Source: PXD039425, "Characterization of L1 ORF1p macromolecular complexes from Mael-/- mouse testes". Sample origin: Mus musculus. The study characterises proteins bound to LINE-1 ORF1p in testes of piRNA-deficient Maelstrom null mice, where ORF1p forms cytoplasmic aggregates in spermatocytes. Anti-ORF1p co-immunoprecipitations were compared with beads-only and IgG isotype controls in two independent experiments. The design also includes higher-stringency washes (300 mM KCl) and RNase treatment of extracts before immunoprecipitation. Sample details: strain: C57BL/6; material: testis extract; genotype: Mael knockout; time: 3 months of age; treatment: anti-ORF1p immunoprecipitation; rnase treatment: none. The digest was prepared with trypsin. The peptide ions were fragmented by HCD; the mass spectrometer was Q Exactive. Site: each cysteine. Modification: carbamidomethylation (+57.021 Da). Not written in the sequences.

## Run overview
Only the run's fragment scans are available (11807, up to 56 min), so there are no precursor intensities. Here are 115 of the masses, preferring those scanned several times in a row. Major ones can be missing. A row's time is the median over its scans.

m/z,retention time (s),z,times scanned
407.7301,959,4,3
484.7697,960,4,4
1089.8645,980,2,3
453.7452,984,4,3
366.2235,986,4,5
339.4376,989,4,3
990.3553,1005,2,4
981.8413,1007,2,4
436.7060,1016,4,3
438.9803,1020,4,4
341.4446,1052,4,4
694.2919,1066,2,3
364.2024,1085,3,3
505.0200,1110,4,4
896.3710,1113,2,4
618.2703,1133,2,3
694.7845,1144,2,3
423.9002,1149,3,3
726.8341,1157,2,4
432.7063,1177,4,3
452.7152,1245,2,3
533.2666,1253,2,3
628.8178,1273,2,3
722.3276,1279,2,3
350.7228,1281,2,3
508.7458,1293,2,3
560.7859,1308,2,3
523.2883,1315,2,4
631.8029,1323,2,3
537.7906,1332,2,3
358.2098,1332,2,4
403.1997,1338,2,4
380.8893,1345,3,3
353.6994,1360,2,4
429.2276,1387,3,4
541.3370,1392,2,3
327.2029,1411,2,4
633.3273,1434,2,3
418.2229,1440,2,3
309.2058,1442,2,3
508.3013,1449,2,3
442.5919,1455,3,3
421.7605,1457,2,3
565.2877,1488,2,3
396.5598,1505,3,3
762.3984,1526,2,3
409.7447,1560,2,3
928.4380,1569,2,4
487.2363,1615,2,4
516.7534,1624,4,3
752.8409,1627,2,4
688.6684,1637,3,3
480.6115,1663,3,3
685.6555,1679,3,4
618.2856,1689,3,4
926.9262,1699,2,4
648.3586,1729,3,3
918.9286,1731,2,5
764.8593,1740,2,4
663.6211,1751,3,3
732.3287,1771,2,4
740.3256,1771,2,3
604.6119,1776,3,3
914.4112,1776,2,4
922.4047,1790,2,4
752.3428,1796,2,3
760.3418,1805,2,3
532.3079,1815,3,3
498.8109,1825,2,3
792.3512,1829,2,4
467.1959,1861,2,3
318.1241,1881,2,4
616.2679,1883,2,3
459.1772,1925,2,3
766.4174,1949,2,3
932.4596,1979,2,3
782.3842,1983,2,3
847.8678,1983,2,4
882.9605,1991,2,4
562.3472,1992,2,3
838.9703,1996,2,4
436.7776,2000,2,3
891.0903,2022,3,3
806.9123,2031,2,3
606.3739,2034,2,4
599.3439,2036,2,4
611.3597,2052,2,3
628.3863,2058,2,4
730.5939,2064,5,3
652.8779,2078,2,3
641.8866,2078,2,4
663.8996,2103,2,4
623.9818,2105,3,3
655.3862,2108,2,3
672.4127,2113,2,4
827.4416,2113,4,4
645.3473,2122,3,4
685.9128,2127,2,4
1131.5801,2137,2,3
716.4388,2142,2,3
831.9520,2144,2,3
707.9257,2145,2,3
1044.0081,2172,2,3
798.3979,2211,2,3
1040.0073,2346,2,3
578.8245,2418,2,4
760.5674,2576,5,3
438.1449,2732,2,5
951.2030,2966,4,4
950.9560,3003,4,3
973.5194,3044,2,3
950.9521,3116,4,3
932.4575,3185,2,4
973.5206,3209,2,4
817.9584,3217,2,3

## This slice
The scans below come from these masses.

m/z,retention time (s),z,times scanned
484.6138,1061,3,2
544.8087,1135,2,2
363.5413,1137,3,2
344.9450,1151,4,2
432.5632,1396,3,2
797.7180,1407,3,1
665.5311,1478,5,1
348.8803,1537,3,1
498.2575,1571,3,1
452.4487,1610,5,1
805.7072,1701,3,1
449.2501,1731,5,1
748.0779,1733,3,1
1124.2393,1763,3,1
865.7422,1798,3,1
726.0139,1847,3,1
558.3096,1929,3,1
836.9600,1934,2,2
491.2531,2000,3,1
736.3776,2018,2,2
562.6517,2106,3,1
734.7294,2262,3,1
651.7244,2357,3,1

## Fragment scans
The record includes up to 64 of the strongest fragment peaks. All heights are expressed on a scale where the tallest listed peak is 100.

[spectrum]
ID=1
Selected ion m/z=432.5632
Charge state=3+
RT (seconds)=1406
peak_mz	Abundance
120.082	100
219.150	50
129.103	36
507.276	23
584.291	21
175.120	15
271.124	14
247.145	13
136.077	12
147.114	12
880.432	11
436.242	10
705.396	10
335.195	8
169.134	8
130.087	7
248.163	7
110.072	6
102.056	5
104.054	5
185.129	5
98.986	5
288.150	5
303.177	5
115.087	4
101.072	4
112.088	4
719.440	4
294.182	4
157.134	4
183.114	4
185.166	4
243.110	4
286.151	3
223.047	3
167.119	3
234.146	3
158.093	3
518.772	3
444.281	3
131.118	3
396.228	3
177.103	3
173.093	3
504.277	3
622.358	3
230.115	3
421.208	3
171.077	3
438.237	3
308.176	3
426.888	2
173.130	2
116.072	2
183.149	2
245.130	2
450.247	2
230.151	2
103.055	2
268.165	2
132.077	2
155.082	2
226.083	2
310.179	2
Annotated peaks: 101.072: immonium Q; 102.056: immonium E; 104.054: immonium M; 112.088: immonium R-17; 120.082: immonium F; 158.093: y1-17; 175.120: y1; 286.151: y2-17; 303.177: y2; 426.888: prec-17^3+; 450.247: y3; 507.276: y4; 518.772: y8^2+; 584.291: y9^2+; 880.432: y7
Peptide candidates:
1) KMRPFEGFQR, probability 99%

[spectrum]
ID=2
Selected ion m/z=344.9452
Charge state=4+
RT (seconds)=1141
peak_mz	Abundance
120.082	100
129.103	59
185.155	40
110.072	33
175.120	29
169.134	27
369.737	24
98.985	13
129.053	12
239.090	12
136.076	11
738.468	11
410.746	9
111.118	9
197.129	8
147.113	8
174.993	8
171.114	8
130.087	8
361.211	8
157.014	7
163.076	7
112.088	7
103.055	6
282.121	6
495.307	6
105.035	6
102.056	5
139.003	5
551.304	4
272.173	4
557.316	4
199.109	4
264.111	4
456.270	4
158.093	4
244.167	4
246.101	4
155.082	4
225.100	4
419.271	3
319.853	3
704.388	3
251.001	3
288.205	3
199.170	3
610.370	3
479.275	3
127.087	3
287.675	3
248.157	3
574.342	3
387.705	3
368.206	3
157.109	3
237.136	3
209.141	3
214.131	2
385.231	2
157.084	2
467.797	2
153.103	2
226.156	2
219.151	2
Annotated peaks: 110.072: immonium H; 112.088: immonium R-17; 120.082: immonium F; 157.109: y1-18; 158.093: y1-17; 175.120: y1; 264.111: int(GSH-18); 282.121: int(GSH); 287.675: y5^2+; 319.853: y8^3+; 361.211: y6^2+; 385.231: y3-17; 410.746: y7^2+; 456.270: y4-17; 479.275: y8^2+; 551.304: y10^2+; 557.316: y5-17; 574.342: y5; 704.388: y6-17
Peptide candidates:
1) FKGSHVFTAARR, probability 99%

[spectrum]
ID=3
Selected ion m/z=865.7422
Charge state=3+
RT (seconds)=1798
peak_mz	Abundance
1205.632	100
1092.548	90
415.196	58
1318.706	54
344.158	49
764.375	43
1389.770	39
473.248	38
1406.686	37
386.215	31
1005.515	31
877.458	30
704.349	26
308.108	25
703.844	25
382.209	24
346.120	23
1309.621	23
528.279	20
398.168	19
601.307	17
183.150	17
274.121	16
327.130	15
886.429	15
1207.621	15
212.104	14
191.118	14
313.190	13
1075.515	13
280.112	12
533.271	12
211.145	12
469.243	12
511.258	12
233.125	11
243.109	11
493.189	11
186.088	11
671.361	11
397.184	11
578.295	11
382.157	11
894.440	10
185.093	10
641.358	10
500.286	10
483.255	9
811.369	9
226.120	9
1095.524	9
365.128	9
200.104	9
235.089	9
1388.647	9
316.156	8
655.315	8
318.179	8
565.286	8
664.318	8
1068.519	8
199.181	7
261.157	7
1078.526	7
Annotated peaks: 261.157: y2; 280.112: a2; 308.108: b2; 318.179: y3; 365.128: b3; 397.184: y7-18^2+; 493.189: b4; 533.271: y5; 655.315: y12^2+; 664.318: y6; 703.844: y13^2+; 704.349: y13^2+ isotope; 811.369: y7; 894.440: y17^2+; 1068.519: y9; 1309.621: y12; 1406.686: y13
Peptide candidates:
1) FCGQLDSPLGNPPGSKEFMSQGNK, probability 99%

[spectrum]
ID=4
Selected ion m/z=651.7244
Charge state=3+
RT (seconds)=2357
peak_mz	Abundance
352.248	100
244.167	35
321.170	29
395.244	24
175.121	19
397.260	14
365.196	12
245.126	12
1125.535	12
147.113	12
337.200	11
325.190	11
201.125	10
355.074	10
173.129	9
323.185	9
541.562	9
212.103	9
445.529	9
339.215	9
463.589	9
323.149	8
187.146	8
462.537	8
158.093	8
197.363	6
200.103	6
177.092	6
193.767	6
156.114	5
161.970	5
Annotated peaks: nothing assigned
Peptide candidates: none found

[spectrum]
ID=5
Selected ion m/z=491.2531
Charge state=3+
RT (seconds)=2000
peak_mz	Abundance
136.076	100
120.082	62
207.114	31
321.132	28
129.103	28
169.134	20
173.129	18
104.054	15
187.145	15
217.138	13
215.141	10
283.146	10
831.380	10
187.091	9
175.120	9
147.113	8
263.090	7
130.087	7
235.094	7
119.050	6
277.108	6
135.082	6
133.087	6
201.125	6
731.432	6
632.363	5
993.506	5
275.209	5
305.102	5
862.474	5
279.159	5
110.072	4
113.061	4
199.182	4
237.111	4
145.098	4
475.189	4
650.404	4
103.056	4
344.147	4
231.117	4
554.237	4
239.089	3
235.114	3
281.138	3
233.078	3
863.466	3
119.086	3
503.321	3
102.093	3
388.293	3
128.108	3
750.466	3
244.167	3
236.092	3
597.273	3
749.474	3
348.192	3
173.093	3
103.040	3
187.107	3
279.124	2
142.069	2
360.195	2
Annotated peaks: 104.054: immonium M; 129.103: y1-18; 130.087: y1-17; 136.076: immonium Y; 147.113: y1; 207.114: a2; 275.209: y2; 344.147: int(VED); 348.192: b3; 388.293: y3; 475.189: int(MVED); 503.321: y4; 632.363: y5; 731.432: y6; 862.474: y7; 993.506: y8
Peptide candidates:
1) AYLMMMVEDIKK, probability 99%

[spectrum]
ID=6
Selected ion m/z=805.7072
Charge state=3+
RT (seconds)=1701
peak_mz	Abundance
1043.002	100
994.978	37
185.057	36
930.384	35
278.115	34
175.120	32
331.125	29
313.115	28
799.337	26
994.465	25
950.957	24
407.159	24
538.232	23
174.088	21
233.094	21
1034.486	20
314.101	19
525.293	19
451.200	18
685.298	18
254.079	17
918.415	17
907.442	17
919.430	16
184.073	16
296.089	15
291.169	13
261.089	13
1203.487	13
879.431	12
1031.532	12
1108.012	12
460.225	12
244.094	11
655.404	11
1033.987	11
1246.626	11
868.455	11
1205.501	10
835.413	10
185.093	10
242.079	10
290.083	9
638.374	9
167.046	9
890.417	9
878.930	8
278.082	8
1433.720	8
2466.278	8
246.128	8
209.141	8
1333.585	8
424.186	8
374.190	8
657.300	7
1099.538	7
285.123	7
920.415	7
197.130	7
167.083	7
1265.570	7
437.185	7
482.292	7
Annotated peaks: 167.083: int(PS-18); 174.088: a2; 175.120: y1; 184.073: b2-18; 185.057: b2-17; 185.093: int(PS); 313.115: b3-18; 314.101: b3-17; 331.125: b3; 525.293: y4-17; 638.374: y5-17; 655.404: y5; 835.413: y13^2+; 878.930: y14^2+; 879.431: y14^2+ isotope; 907.442: y15^2+; 950.957: y16^2+; 994.465: y17^2+; 1031.532: y8-17; 1033.987: y18-18^2+; 1034.486: y18-17^2+; 1043.002: y18^2+; 1246.626: y10-17
Peptide candidates:
1) NSEPSSGSGYWNTYTELPNRR, probability 90%

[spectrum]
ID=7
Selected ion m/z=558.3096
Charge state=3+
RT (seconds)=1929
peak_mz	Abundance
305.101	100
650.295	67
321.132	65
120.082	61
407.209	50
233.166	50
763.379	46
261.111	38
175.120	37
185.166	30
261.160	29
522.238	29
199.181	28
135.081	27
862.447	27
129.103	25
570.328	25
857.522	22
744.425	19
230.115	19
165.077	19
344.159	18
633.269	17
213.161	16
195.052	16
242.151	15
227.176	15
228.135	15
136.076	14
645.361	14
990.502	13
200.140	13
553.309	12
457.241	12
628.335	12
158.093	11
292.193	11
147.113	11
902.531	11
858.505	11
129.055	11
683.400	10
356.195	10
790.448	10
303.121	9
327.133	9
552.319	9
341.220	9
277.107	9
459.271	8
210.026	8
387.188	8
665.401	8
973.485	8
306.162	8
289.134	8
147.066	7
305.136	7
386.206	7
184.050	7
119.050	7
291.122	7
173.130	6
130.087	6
Annotated peaks: 158.093: y1-17; 175.120: y1; 199.181: a2; 227.176: b2; 289.134: y2-17; 306.162: y2; 341.220: int(IQV); 344.159: int(TQN); 356.195: int(QNI); 407.209: y3; 457.241: int(LTQN); 522.238: y4; 552.319: b5-18; 570.328: b5; 633.269: y5-17; 650.295: y5; 665.401: b6-18; 683.400: b6; 763.379: y6; 862.447: y7; 973.485: y8-17; 990.502: y8
Peptide candidates:
1) ILTQNIQVIQDTMR, probability 99%

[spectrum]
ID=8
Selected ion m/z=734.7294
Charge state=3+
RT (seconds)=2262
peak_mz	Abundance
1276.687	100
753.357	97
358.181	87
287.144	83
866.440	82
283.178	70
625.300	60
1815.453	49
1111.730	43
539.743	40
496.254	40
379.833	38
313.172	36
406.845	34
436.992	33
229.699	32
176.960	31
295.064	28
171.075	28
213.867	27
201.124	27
Annotated peaks: 201.124: int(IS); 283.178: int(PGK); 287.144: b2; 358.181: b3; 496.254: y4; 625.300: y5; 753.357: y6; 866.440: y7; 1276.687: y11
Peptide candidates:
1) [Acetyl]-MLAANPGKTPISLLQEYGTR, probability 90%

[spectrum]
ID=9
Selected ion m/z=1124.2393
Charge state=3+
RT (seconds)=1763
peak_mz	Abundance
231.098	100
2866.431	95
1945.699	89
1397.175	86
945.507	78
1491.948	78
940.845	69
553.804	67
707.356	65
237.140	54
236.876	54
Annotated peaks: 231.098: b2; 945.507: y7
Peptide candidates:
1) TEMKQEAPPSFLPPEASQLKTDRPQFQNR, probability 60%

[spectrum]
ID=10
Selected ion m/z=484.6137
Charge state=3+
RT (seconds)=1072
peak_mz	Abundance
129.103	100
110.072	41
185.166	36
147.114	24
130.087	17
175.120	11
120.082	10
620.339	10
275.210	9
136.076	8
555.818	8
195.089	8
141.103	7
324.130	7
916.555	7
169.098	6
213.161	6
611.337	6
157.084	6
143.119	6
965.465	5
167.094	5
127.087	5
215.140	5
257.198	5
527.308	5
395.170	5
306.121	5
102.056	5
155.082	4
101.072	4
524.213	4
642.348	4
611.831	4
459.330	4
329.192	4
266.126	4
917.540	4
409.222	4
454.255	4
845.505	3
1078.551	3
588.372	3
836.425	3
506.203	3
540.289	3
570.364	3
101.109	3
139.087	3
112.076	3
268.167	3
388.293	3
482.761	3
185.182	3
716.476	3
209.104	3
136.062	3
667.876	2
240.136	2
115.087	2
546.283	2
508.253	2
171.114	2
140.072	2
Annotated peaks: 101.109: immonium K; 102.056: immonium E; 110.072: immonium H; 129.103: y1-18; 130.087: y1-17; 147.114: y1; 185.166: a2; 213.161: b2; 257.198: y2-18; 266.126: int(GHA); 275.210: y2; 306.121: int(EGH-18); 324.130: int(EGH); 388.293: y3; 395.170: int(EGHA); 459.330: y4; 527.308: y9^2+; 555.818: y10^2+; 570.364: y5-18; 588.372: y5; 611.337: y11-18^2+; 611.831: y11-17^2+; 620.339: y11^2+; 667.876: y12-18^2+; 716.476: y6; 845.505: y7; 916.555: y8
Peptide candidates:
1) VLEGHAEKEALKK, probability 99%

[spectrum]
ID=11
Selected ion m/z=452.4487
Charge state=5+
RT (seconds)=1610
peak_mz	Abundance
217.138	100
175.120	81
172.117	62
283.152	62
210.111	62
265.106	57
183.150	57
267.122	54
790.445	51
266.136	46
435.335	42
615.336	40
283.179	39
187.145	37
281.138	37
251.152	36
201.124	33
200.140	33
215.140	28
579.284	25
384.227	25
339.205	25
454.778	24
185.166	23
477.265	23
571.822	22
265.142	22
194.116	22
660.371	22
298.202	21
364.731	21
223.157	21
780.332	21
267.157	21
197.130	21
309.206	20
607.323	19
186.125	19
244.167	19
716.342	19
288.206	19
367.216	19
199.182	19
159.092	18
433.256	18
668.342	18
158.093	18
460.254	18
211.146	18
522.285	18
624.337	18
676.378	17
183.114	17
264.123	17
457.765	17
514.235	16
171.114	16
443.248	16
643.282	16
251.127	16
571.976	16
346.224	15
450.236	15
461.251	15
Annotated peaks: 217.138: a2; 450.236: y4-64; 514.235: y4; 571.976: y15^3+; 643.282: y5; 780.332: y6
Peptide candidates:
1) MITAKPGKTPIQVLHEYGM[Oxidation]K, probability 60%

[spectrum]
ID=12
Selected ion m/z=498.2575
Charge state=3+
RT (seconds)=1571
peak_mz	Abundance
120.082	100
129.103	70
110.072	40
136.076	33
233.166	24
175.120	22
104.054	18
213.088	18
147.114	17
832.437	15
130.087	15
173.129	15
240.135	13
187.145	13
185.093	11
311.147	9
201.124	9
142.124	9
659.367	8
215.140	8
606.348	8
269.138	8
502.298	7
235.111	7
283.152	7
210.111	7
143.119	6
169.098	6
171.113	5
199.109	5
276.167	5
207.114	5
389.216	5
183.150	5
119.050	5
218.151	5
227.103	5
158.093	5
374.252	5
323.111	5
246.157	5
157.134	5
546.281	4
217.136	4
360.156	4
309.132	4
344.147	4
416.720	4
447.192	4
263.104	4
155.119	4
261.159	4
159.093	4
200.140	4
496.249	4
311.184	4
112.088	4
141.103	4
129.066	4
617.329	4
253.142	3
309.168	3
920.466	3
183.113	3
Annotated peaks: 104.054: immonium M; 112.088: immonium R-17; 120.082: immonium F; 158.093: y1-17; 175.120: y1; 187.145: a2; 215.140: b2; 246.157: y2; 360.156: int(PDF); 374.252: y3; 416.720: y7^2+; 447.192: int(PDFS); 606.348: y5; 832.437: y7
Peptide candidates:
1) ITPDFSPETMKAR, probability 99%

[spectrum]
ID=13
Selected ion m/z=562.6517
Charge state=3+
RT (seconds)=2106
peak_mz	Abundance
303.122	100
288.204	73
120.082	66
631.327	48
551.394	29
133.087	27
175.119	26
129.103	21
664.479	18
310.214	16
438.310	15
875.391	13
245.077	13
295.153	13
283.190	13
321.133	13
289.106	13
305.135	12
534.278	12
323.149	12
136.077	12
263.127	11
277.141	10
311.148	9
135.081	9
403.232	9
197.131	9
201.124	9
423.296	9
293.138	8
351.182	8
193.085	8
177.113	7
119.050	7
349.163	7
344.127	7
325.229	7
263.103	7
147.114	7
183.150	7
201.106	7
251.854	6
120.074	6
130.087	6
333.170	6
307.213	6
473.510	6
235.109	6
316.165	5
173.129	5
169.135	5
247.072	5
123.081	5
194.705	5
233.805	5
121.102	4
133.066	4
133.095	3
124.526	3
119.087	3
Annotated peaks: 120.082: immonium F; 175.119: y1; 288.204: y2; 307.213: b3-18; 310.214: int(PVI); 316.165: y5^2+; 325.229: b3; 344.127: int(PMD); 403.232: y3; 423.296: int(PVII); 438.310: b4; 534.278: y4; 551.394: b5; 631.327: y5; 664.479: b6; 875.391: y7
Peptide candidates:
1) KPVIIIFDEPMDIR, probability 99%

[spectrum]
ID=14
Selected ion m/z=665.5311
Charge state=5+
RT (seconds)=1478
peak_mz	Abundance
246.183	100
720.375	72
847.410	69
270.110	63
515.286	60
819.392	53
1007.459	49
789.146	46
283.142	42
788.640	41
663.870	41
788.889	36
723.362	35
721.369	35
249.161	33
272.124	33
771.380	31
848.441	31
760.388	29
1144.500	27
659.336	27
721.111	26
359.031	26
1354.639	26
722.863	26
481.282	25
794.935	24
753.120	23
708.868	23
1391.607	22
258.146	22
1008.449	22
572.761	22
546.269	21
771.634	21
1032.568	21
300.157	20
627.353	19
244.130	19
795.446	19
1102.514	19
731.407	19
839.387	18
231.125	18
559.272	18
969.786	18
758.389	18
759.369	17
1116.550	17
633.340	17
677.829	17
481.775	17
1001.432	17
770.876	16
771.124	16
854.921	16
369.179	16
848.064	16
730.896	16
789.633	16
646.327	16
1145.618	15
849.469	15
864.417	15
Annotated peaks: 244.130: b3; 246.183: y2; 258.146: y5^2+; 270.110: int(PGD); 272.124: int(AAE); 283.142: int(PGQ); 300.157: int(AEV); 369.179: int(PGDV); 515.286: y5; 546.269: y16^3+; 572.761: y11^2+; 659.336: y7; 677.829: y13^2+; 760.388: y8; 847.410: y9; 1007.459: y10; 1032.568: b10-17; 1144.500: y11; 1354.639: y13
Peptide candidates:
1) ATAAEVLKHQEETAHAPGQPLHCSTGSPGDVK, probability 90%

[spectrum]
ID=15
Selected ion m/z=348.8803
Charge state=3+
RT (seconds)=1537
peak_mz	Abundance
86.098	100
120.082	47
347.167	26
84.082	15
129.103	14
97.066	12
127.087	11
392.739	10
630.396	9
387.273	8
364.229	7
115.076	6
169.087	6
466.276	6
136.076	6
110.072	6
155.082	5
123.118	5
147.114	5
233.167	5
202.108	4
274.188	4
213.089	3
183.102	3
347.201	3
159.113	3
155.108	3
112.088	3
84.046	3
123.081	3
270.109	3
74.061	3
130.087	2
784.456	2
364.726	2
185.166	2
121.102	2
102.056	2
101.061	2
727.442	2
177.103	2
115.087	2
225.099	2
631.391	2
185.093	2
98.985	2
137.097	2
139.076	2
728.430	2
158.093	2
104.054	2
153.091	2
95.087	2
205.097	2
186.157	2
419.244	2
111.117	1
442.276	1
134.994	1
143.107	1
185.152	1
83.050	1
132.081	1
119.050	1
Annotated peaks: 84.082: immonium K-17; 86.098: immonium L/I; 112.088: immonium R-17; 120.082: immonium F; 127.087: int(GP-28); 155.082: int(GP); 158.093: y1-17; 177.103: int(FG-28); 185.093: int(PD-28); 205.097: int(FG); 213.089: int(PD); 233.167: a2; 270.109: int(GPD); 274.188: y2; 364.229: y6^2+; 387.273: y3; 392.739: y7^2+; 466.276: y8^2+; 630.396: y5
Peptide candidates:
1) IFGPDKLVR, probability 99%

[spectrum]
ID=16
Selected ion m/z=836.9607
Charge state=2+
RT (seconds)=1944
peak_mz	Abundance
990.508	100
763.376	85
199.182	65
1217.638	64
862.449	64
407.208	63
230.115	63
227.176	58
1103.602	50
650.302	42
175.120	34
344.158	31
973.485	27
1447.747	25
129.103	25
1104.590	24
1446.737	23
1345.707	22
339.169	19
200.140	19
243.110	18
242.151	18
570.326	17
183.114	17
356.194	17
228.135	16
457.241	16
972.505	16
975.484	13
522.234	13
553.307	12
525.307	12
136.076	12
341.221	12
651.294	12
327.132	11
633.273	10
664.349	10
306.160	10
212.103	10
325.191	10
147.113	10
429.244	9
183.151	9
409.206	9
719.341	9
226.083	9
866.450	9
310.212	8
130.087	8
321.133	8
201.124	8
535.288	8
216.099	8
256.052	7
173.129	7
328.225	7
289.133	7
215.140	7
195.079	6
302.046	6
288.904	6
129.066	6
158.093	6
Same neutral mass as scan 7, in a different charge state and at about the same time. Shared peaks include that scan's y1, y2, y3, y4, y5, y6, y7 and y8.
Annotated peaks: 158.093: y1-17; 175.120: y1; 199.182: a2; 200.140: int(NI-28); 212.103: int(TQ-18); 215.140: int(LT); 227.176: b2; 228.135: int(NI); 230.115: int(TQ); 242.151: int(IQ); 243.110: int(QN); 289.133: y2-17; 306.160: y2; 310.212: b3-18; 328.225: b3; 341.221: int(IQV); 344.158: int(TQN); 356.194: int(QNI); 407.208: y3; 457.241: int(LTQN); 522.234: y4; 553.307: b5-17; 570.326: b5; 633.273: y5-17; 650.302: y5; 664.349: y11-18^2+; 763.376: y6; 862.449: y7; 972.505: y8-18; 973.485: y8-17; 990.508: y8; 1103.602: y9; 1217.638: y10; 1345.707: y11; 1446.737: y12; 1447.747: y12 isotope
Peptide candidates:
1) ILTQNIQVIQDTMR, probability 99%

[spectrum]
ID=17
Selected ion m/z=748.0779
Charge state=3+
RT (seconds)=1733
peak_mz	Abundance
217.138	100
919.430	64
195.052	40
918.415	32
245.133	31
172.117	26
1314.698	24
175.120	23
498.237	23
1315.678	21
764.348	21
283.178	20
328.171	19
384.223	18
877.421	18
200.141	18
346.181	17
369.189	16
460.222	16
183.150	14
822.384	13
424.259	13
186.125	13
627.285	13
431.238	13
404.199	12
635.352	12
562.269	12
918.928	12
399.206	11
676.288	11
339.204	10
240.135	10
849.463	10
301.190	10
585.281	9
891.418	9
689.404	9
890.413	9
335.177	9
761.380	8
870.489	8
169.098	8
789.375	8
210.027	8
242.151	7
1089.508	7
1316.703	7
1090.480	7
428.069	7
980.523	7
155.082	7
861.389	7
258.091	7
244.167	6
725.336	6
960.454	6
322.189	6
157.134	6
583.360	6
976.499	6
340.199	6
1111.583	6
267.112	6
Annotated peaks: 217.138: a2; 245.133: b2; 283.178: int(KPG); 301.190: int(TAK); 328.171: b3-18; 335.177: y3; 339.204: int(PIQ); 346.181: b3; 399.206: b4-18; 498.237: y4; 627.285: y5; 764.348: y6; 849.463: y15^2+; 877.421: y7; 976.499: y8; 1314.698: y11
Peptide candidates:
1) MITAKPGKTPIQVLHEYGMK, probability 99%

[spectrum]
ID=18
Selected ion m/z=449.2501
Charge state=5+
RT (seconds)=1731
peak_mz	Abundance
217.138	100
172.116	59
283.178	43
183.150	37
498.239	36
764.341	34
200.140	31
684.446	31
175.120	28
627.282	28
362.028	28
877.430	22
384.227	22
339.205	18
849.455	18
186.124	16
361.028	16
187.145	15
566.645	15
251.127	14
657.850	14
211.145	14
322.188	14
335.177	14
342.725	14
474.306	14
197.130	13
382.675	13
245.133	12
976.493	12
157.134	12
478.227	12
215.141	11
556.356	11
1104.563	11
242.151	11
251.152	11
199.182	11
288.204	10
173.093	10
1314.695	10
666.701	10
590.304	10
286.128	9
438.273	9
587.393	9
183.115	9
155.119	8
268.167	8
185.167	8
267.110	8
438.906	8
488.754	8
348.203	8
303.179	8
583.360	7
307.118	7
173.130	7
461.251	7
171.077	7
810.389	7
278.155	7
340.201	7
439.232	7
The same neutral mass as scan 17, at another charge and at about the same time. Recurring here: scan 17's y3, y4, y5, y6, y7, y8, y11 and y15^2+.
Annotated peaks: 217.138: a2; 245.133: b2; 278.155: y2; 283.178: int(KPG); 335.177: y3; 339.205: int(PIQ); 382.675: y6^2+; 384.227: int(PGKT); 438.273: int(PIQV); 438.906: y11^3+; 488.754: y8^2+; 498.239: y4; 566.645: y15^3+; 627.282: y5; 657.850: y11^2+; 666.701: y18^3+; 764.341: y6; 849.455: y15^2+; 877.430: y7; 976.493: y8; 1104.563: y9; 1314.695: y11
Peptide candidates:
1) MITAKPGKTPIQVLHEYGMK, probability 99%

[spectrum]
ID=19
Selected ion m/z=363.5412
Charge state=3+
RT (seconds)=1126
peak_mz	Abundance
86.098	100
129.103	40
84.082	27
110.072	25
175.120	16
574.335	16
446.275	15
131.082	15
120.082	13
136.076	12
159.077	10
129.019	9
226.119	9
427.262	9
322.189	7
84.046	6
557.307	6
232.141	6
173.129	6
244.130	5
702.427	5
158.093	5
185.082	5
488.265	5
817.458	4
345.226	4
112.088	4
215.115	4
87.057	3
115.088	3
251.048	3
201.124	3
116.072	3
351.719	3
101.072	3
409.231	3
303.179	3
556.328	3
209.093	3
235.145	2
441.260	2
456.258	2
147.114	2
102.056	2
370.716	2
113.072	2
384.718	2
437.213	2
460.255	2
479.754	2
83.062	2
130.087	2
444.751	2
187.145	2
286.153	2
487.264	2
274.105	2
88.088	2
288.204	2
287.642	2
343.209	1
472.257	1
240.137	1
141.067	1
Annotated peaks: 84.046: immonium Q-17; 84.082: immonium K-17; 86.098: immonium L/I; 101.072: immonium Q; 112.088: immonium R-17; 131.082: int(SA-28); 141.067: int(SA-18); 158.093: y1-17; 159.077: int(SA); 173.129: a2; 175.120: y1; 201.124: b2; 215.115: y2-17; 232.141: y2; 244.130: int(DK); 274.105: int(SAD); 343.209: y6-17^2+; 345.226: y3; 351.719: y6^2+; 409.231: y7^2+; 444.751: y8^2+; 446.275: y4; 479.754: y9-17^2+; 488.265: y9^2+; 556.328: y5-18; 557.307: y5-17; 574.335: y5; 702.427: y6; 817.458: y7
Peptide candidates:
1) ISADKQTLGR, probability 99%

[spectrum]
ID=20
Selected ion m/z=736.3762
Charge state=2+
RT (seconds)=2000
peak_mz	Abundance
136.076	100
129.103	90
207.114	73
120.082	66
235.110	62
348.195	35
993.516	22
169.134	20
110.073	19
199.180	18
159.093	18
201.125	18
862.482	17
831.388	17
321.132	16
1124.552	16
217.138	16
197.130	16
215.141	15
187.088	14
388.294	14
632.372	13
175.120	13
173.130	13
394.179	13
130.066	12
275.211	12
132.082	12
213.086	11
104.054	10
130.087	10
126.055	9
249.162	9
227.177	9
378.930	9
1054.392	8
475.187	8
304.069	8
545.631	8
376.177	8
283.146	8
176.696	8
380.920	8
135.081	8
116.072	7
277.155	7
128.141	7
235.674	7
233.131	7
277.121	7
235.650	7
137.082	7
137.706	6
Same neutral mass as scan 5, at another charge and at about the same time. Shared peaks include scan 5's b3, y2, y3, y5, y7 and y8.
Annotated peaks: 104.054: immonium M; 129.103: y1-18; 130.087: y1-17; 136.076: immonium Y; 137.082: immonium Y isotope; 207.114: a2; 235.110: b2; 275.211: y2; 348.195: b3; 376.177: int(LMM); 388.294: y3; 475.187: int(MVED); 632.372: y5; 862.482: y7; 993.516: y8; 1124.552: y9
Peptide candidates:
1) AYLMMMVEDIKK, probability 99%

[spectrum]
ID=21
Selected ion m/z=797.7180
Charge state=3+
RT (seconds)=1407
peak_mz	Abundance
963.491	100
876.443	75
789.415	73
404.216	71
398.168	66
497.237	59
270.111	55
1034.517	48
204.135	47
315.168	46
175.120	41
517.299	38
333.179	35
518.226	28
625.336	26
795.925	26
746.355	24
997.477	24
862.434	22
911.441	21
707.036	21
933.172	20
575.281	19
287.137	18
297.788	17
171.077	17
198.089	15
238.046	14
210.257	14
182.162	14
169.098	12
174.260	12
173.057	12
Annotated peaks: 173.057: b2; 204.135: y2; 270.111: b3; 315.168: y3-18; 333.179: y3; 398.168: int(PGDQ); 404.216: y4; 497.237: int(PGDQV); 517.299: y5; 625.336: int(PGDQVK); 789.415: y8; 876.443: y9; 963.491: y10; 1034.517: y11
Peptide candidates:
1) GDPGDQVKVEGSSTASSGSQLAEGK, probability 90%

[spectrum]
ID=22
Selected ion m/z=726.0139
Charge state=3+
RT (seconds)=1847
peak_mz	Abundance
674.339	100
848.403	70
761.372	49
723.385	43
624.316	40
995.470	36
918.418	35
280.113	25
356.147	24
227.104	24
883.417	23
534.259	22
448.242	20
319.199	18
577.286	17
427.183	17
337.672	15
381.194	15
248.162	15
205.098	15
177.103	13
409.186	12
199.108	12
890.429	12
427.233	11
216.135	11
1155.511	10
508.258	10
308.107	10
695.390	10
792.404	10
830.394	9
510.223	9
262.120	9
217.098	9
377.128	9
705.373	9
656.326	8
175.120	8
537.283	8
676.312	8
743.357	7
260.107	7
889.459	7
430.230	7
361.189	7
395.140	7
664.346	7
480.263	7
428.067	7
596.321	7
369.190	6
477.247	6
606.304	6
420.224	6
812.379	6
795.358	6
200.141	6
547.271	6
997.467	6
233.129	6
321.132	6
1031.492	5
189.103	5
Annotated peaks: 175.120: y1; 216.135: a3; 361.189: b7^2+; 381.194: b4; 606.304: b6-18; 624.316: b6; 883.417: y7
Peptide candidates:
1) GVSHSRPNTEDISLCYANR, probability 35%

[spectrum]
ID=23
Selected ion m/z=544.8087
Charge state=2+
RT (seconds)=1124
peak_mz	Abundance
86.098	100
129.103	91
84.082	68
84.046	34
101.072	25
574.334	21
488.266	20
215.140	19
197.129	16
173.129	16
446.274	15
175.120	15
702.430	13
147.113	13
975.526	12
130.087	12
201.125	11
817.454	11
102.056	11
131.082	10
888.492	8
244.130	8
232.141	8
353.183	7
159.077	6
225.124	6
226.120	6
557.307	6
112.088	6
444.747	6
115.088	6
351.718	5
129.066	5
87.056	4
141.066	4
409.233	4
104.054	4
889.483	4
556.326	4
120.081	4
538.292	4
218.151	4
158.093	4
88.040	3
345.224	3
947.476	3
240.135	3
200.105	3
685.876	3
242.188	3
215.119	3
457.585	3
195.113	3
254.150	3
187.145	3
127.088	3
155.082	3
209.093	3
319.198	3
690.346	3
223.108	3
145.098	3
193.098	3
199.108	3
The same neutral mass as scan 19, in a different charge state and at about the same time. Shared peaks include that scan's y4, y5, y6, y6^2+, y7, y7^2+, y8^2+ and y9^2+.
Annotated peaks: 84.046: immonium Q-17; 84.082: immonium K-17; 86.098: immonium L/I; 88.040: immonium D; 101.072: immonium Q; 112.088: immonium R-17; 158.093: y1-17; 173.129: a2; 175.120: y1; 201.125: b2; 232.141: y2; 254.150: b3-18; 345.224: y3; 351.718: y6^2+; 409.233: y7^2+; 444.747: y8^2+; 446.274: y4; 488.266: y9^2+; 556.326: y5-18; 557.307: y5-17; 574.334: y5; 702.430: y6; 817.454: y7; 888.492: y8; 975.526: y9
Peptide candidates:
1) ISADKQTLGR, probability 99%

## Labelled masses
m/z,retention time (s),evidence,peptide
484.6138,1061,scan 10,VLEGHAEKEALKK
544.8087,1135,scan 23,ISADKQTLGR
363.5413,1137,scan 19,ISADKQTLGR
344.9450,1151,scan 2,FKGSHVFTAARR
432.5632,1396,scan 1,KMRPFEGFQR
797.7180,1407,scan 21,GDPGDQVKVEGSSTASSGSQLAEGK
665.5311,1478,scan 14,ATAAEVLKHQEETAHAPGQPLHCSTGSPGDVK
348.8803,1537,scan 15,IFGPDKLVR
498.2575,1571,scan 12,ITPDFSPETMKAR
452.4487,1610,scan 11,MITAKPGKTPIQVLHEYGM[Oxidation]K (uncertain)
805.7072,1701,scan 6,NSEPSSGSGYWNTYTELPNRR
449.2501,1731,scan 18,MITAKPGKTPIQVLHEYGMK
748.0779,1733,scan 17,MITAKPGKTPIQVLHEYGMK
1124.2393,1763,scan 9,TEMKQEAPPSFLPPEASQLKTDRPQFQNR (uncertain)
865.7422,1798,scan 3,FCGQLDSPLGNPPGSKEFMSQGNK
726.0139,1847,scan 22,GVSHSRPNTEDISLCYANR (only a guess)
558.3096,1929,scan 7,ILTQNIQVIQDTMR
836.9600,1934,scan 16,ILTQNIQVIQDTMR
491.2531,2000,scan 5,AYLMMMVEDIKK
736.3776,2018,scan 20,AYLMMMVEDIKK
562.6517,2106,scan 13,KPVIIIFDEPMDIR
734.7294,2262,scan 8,[Acetyl]-MLAANPGKTPISLLQEYGTR
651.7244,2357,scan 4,not assigned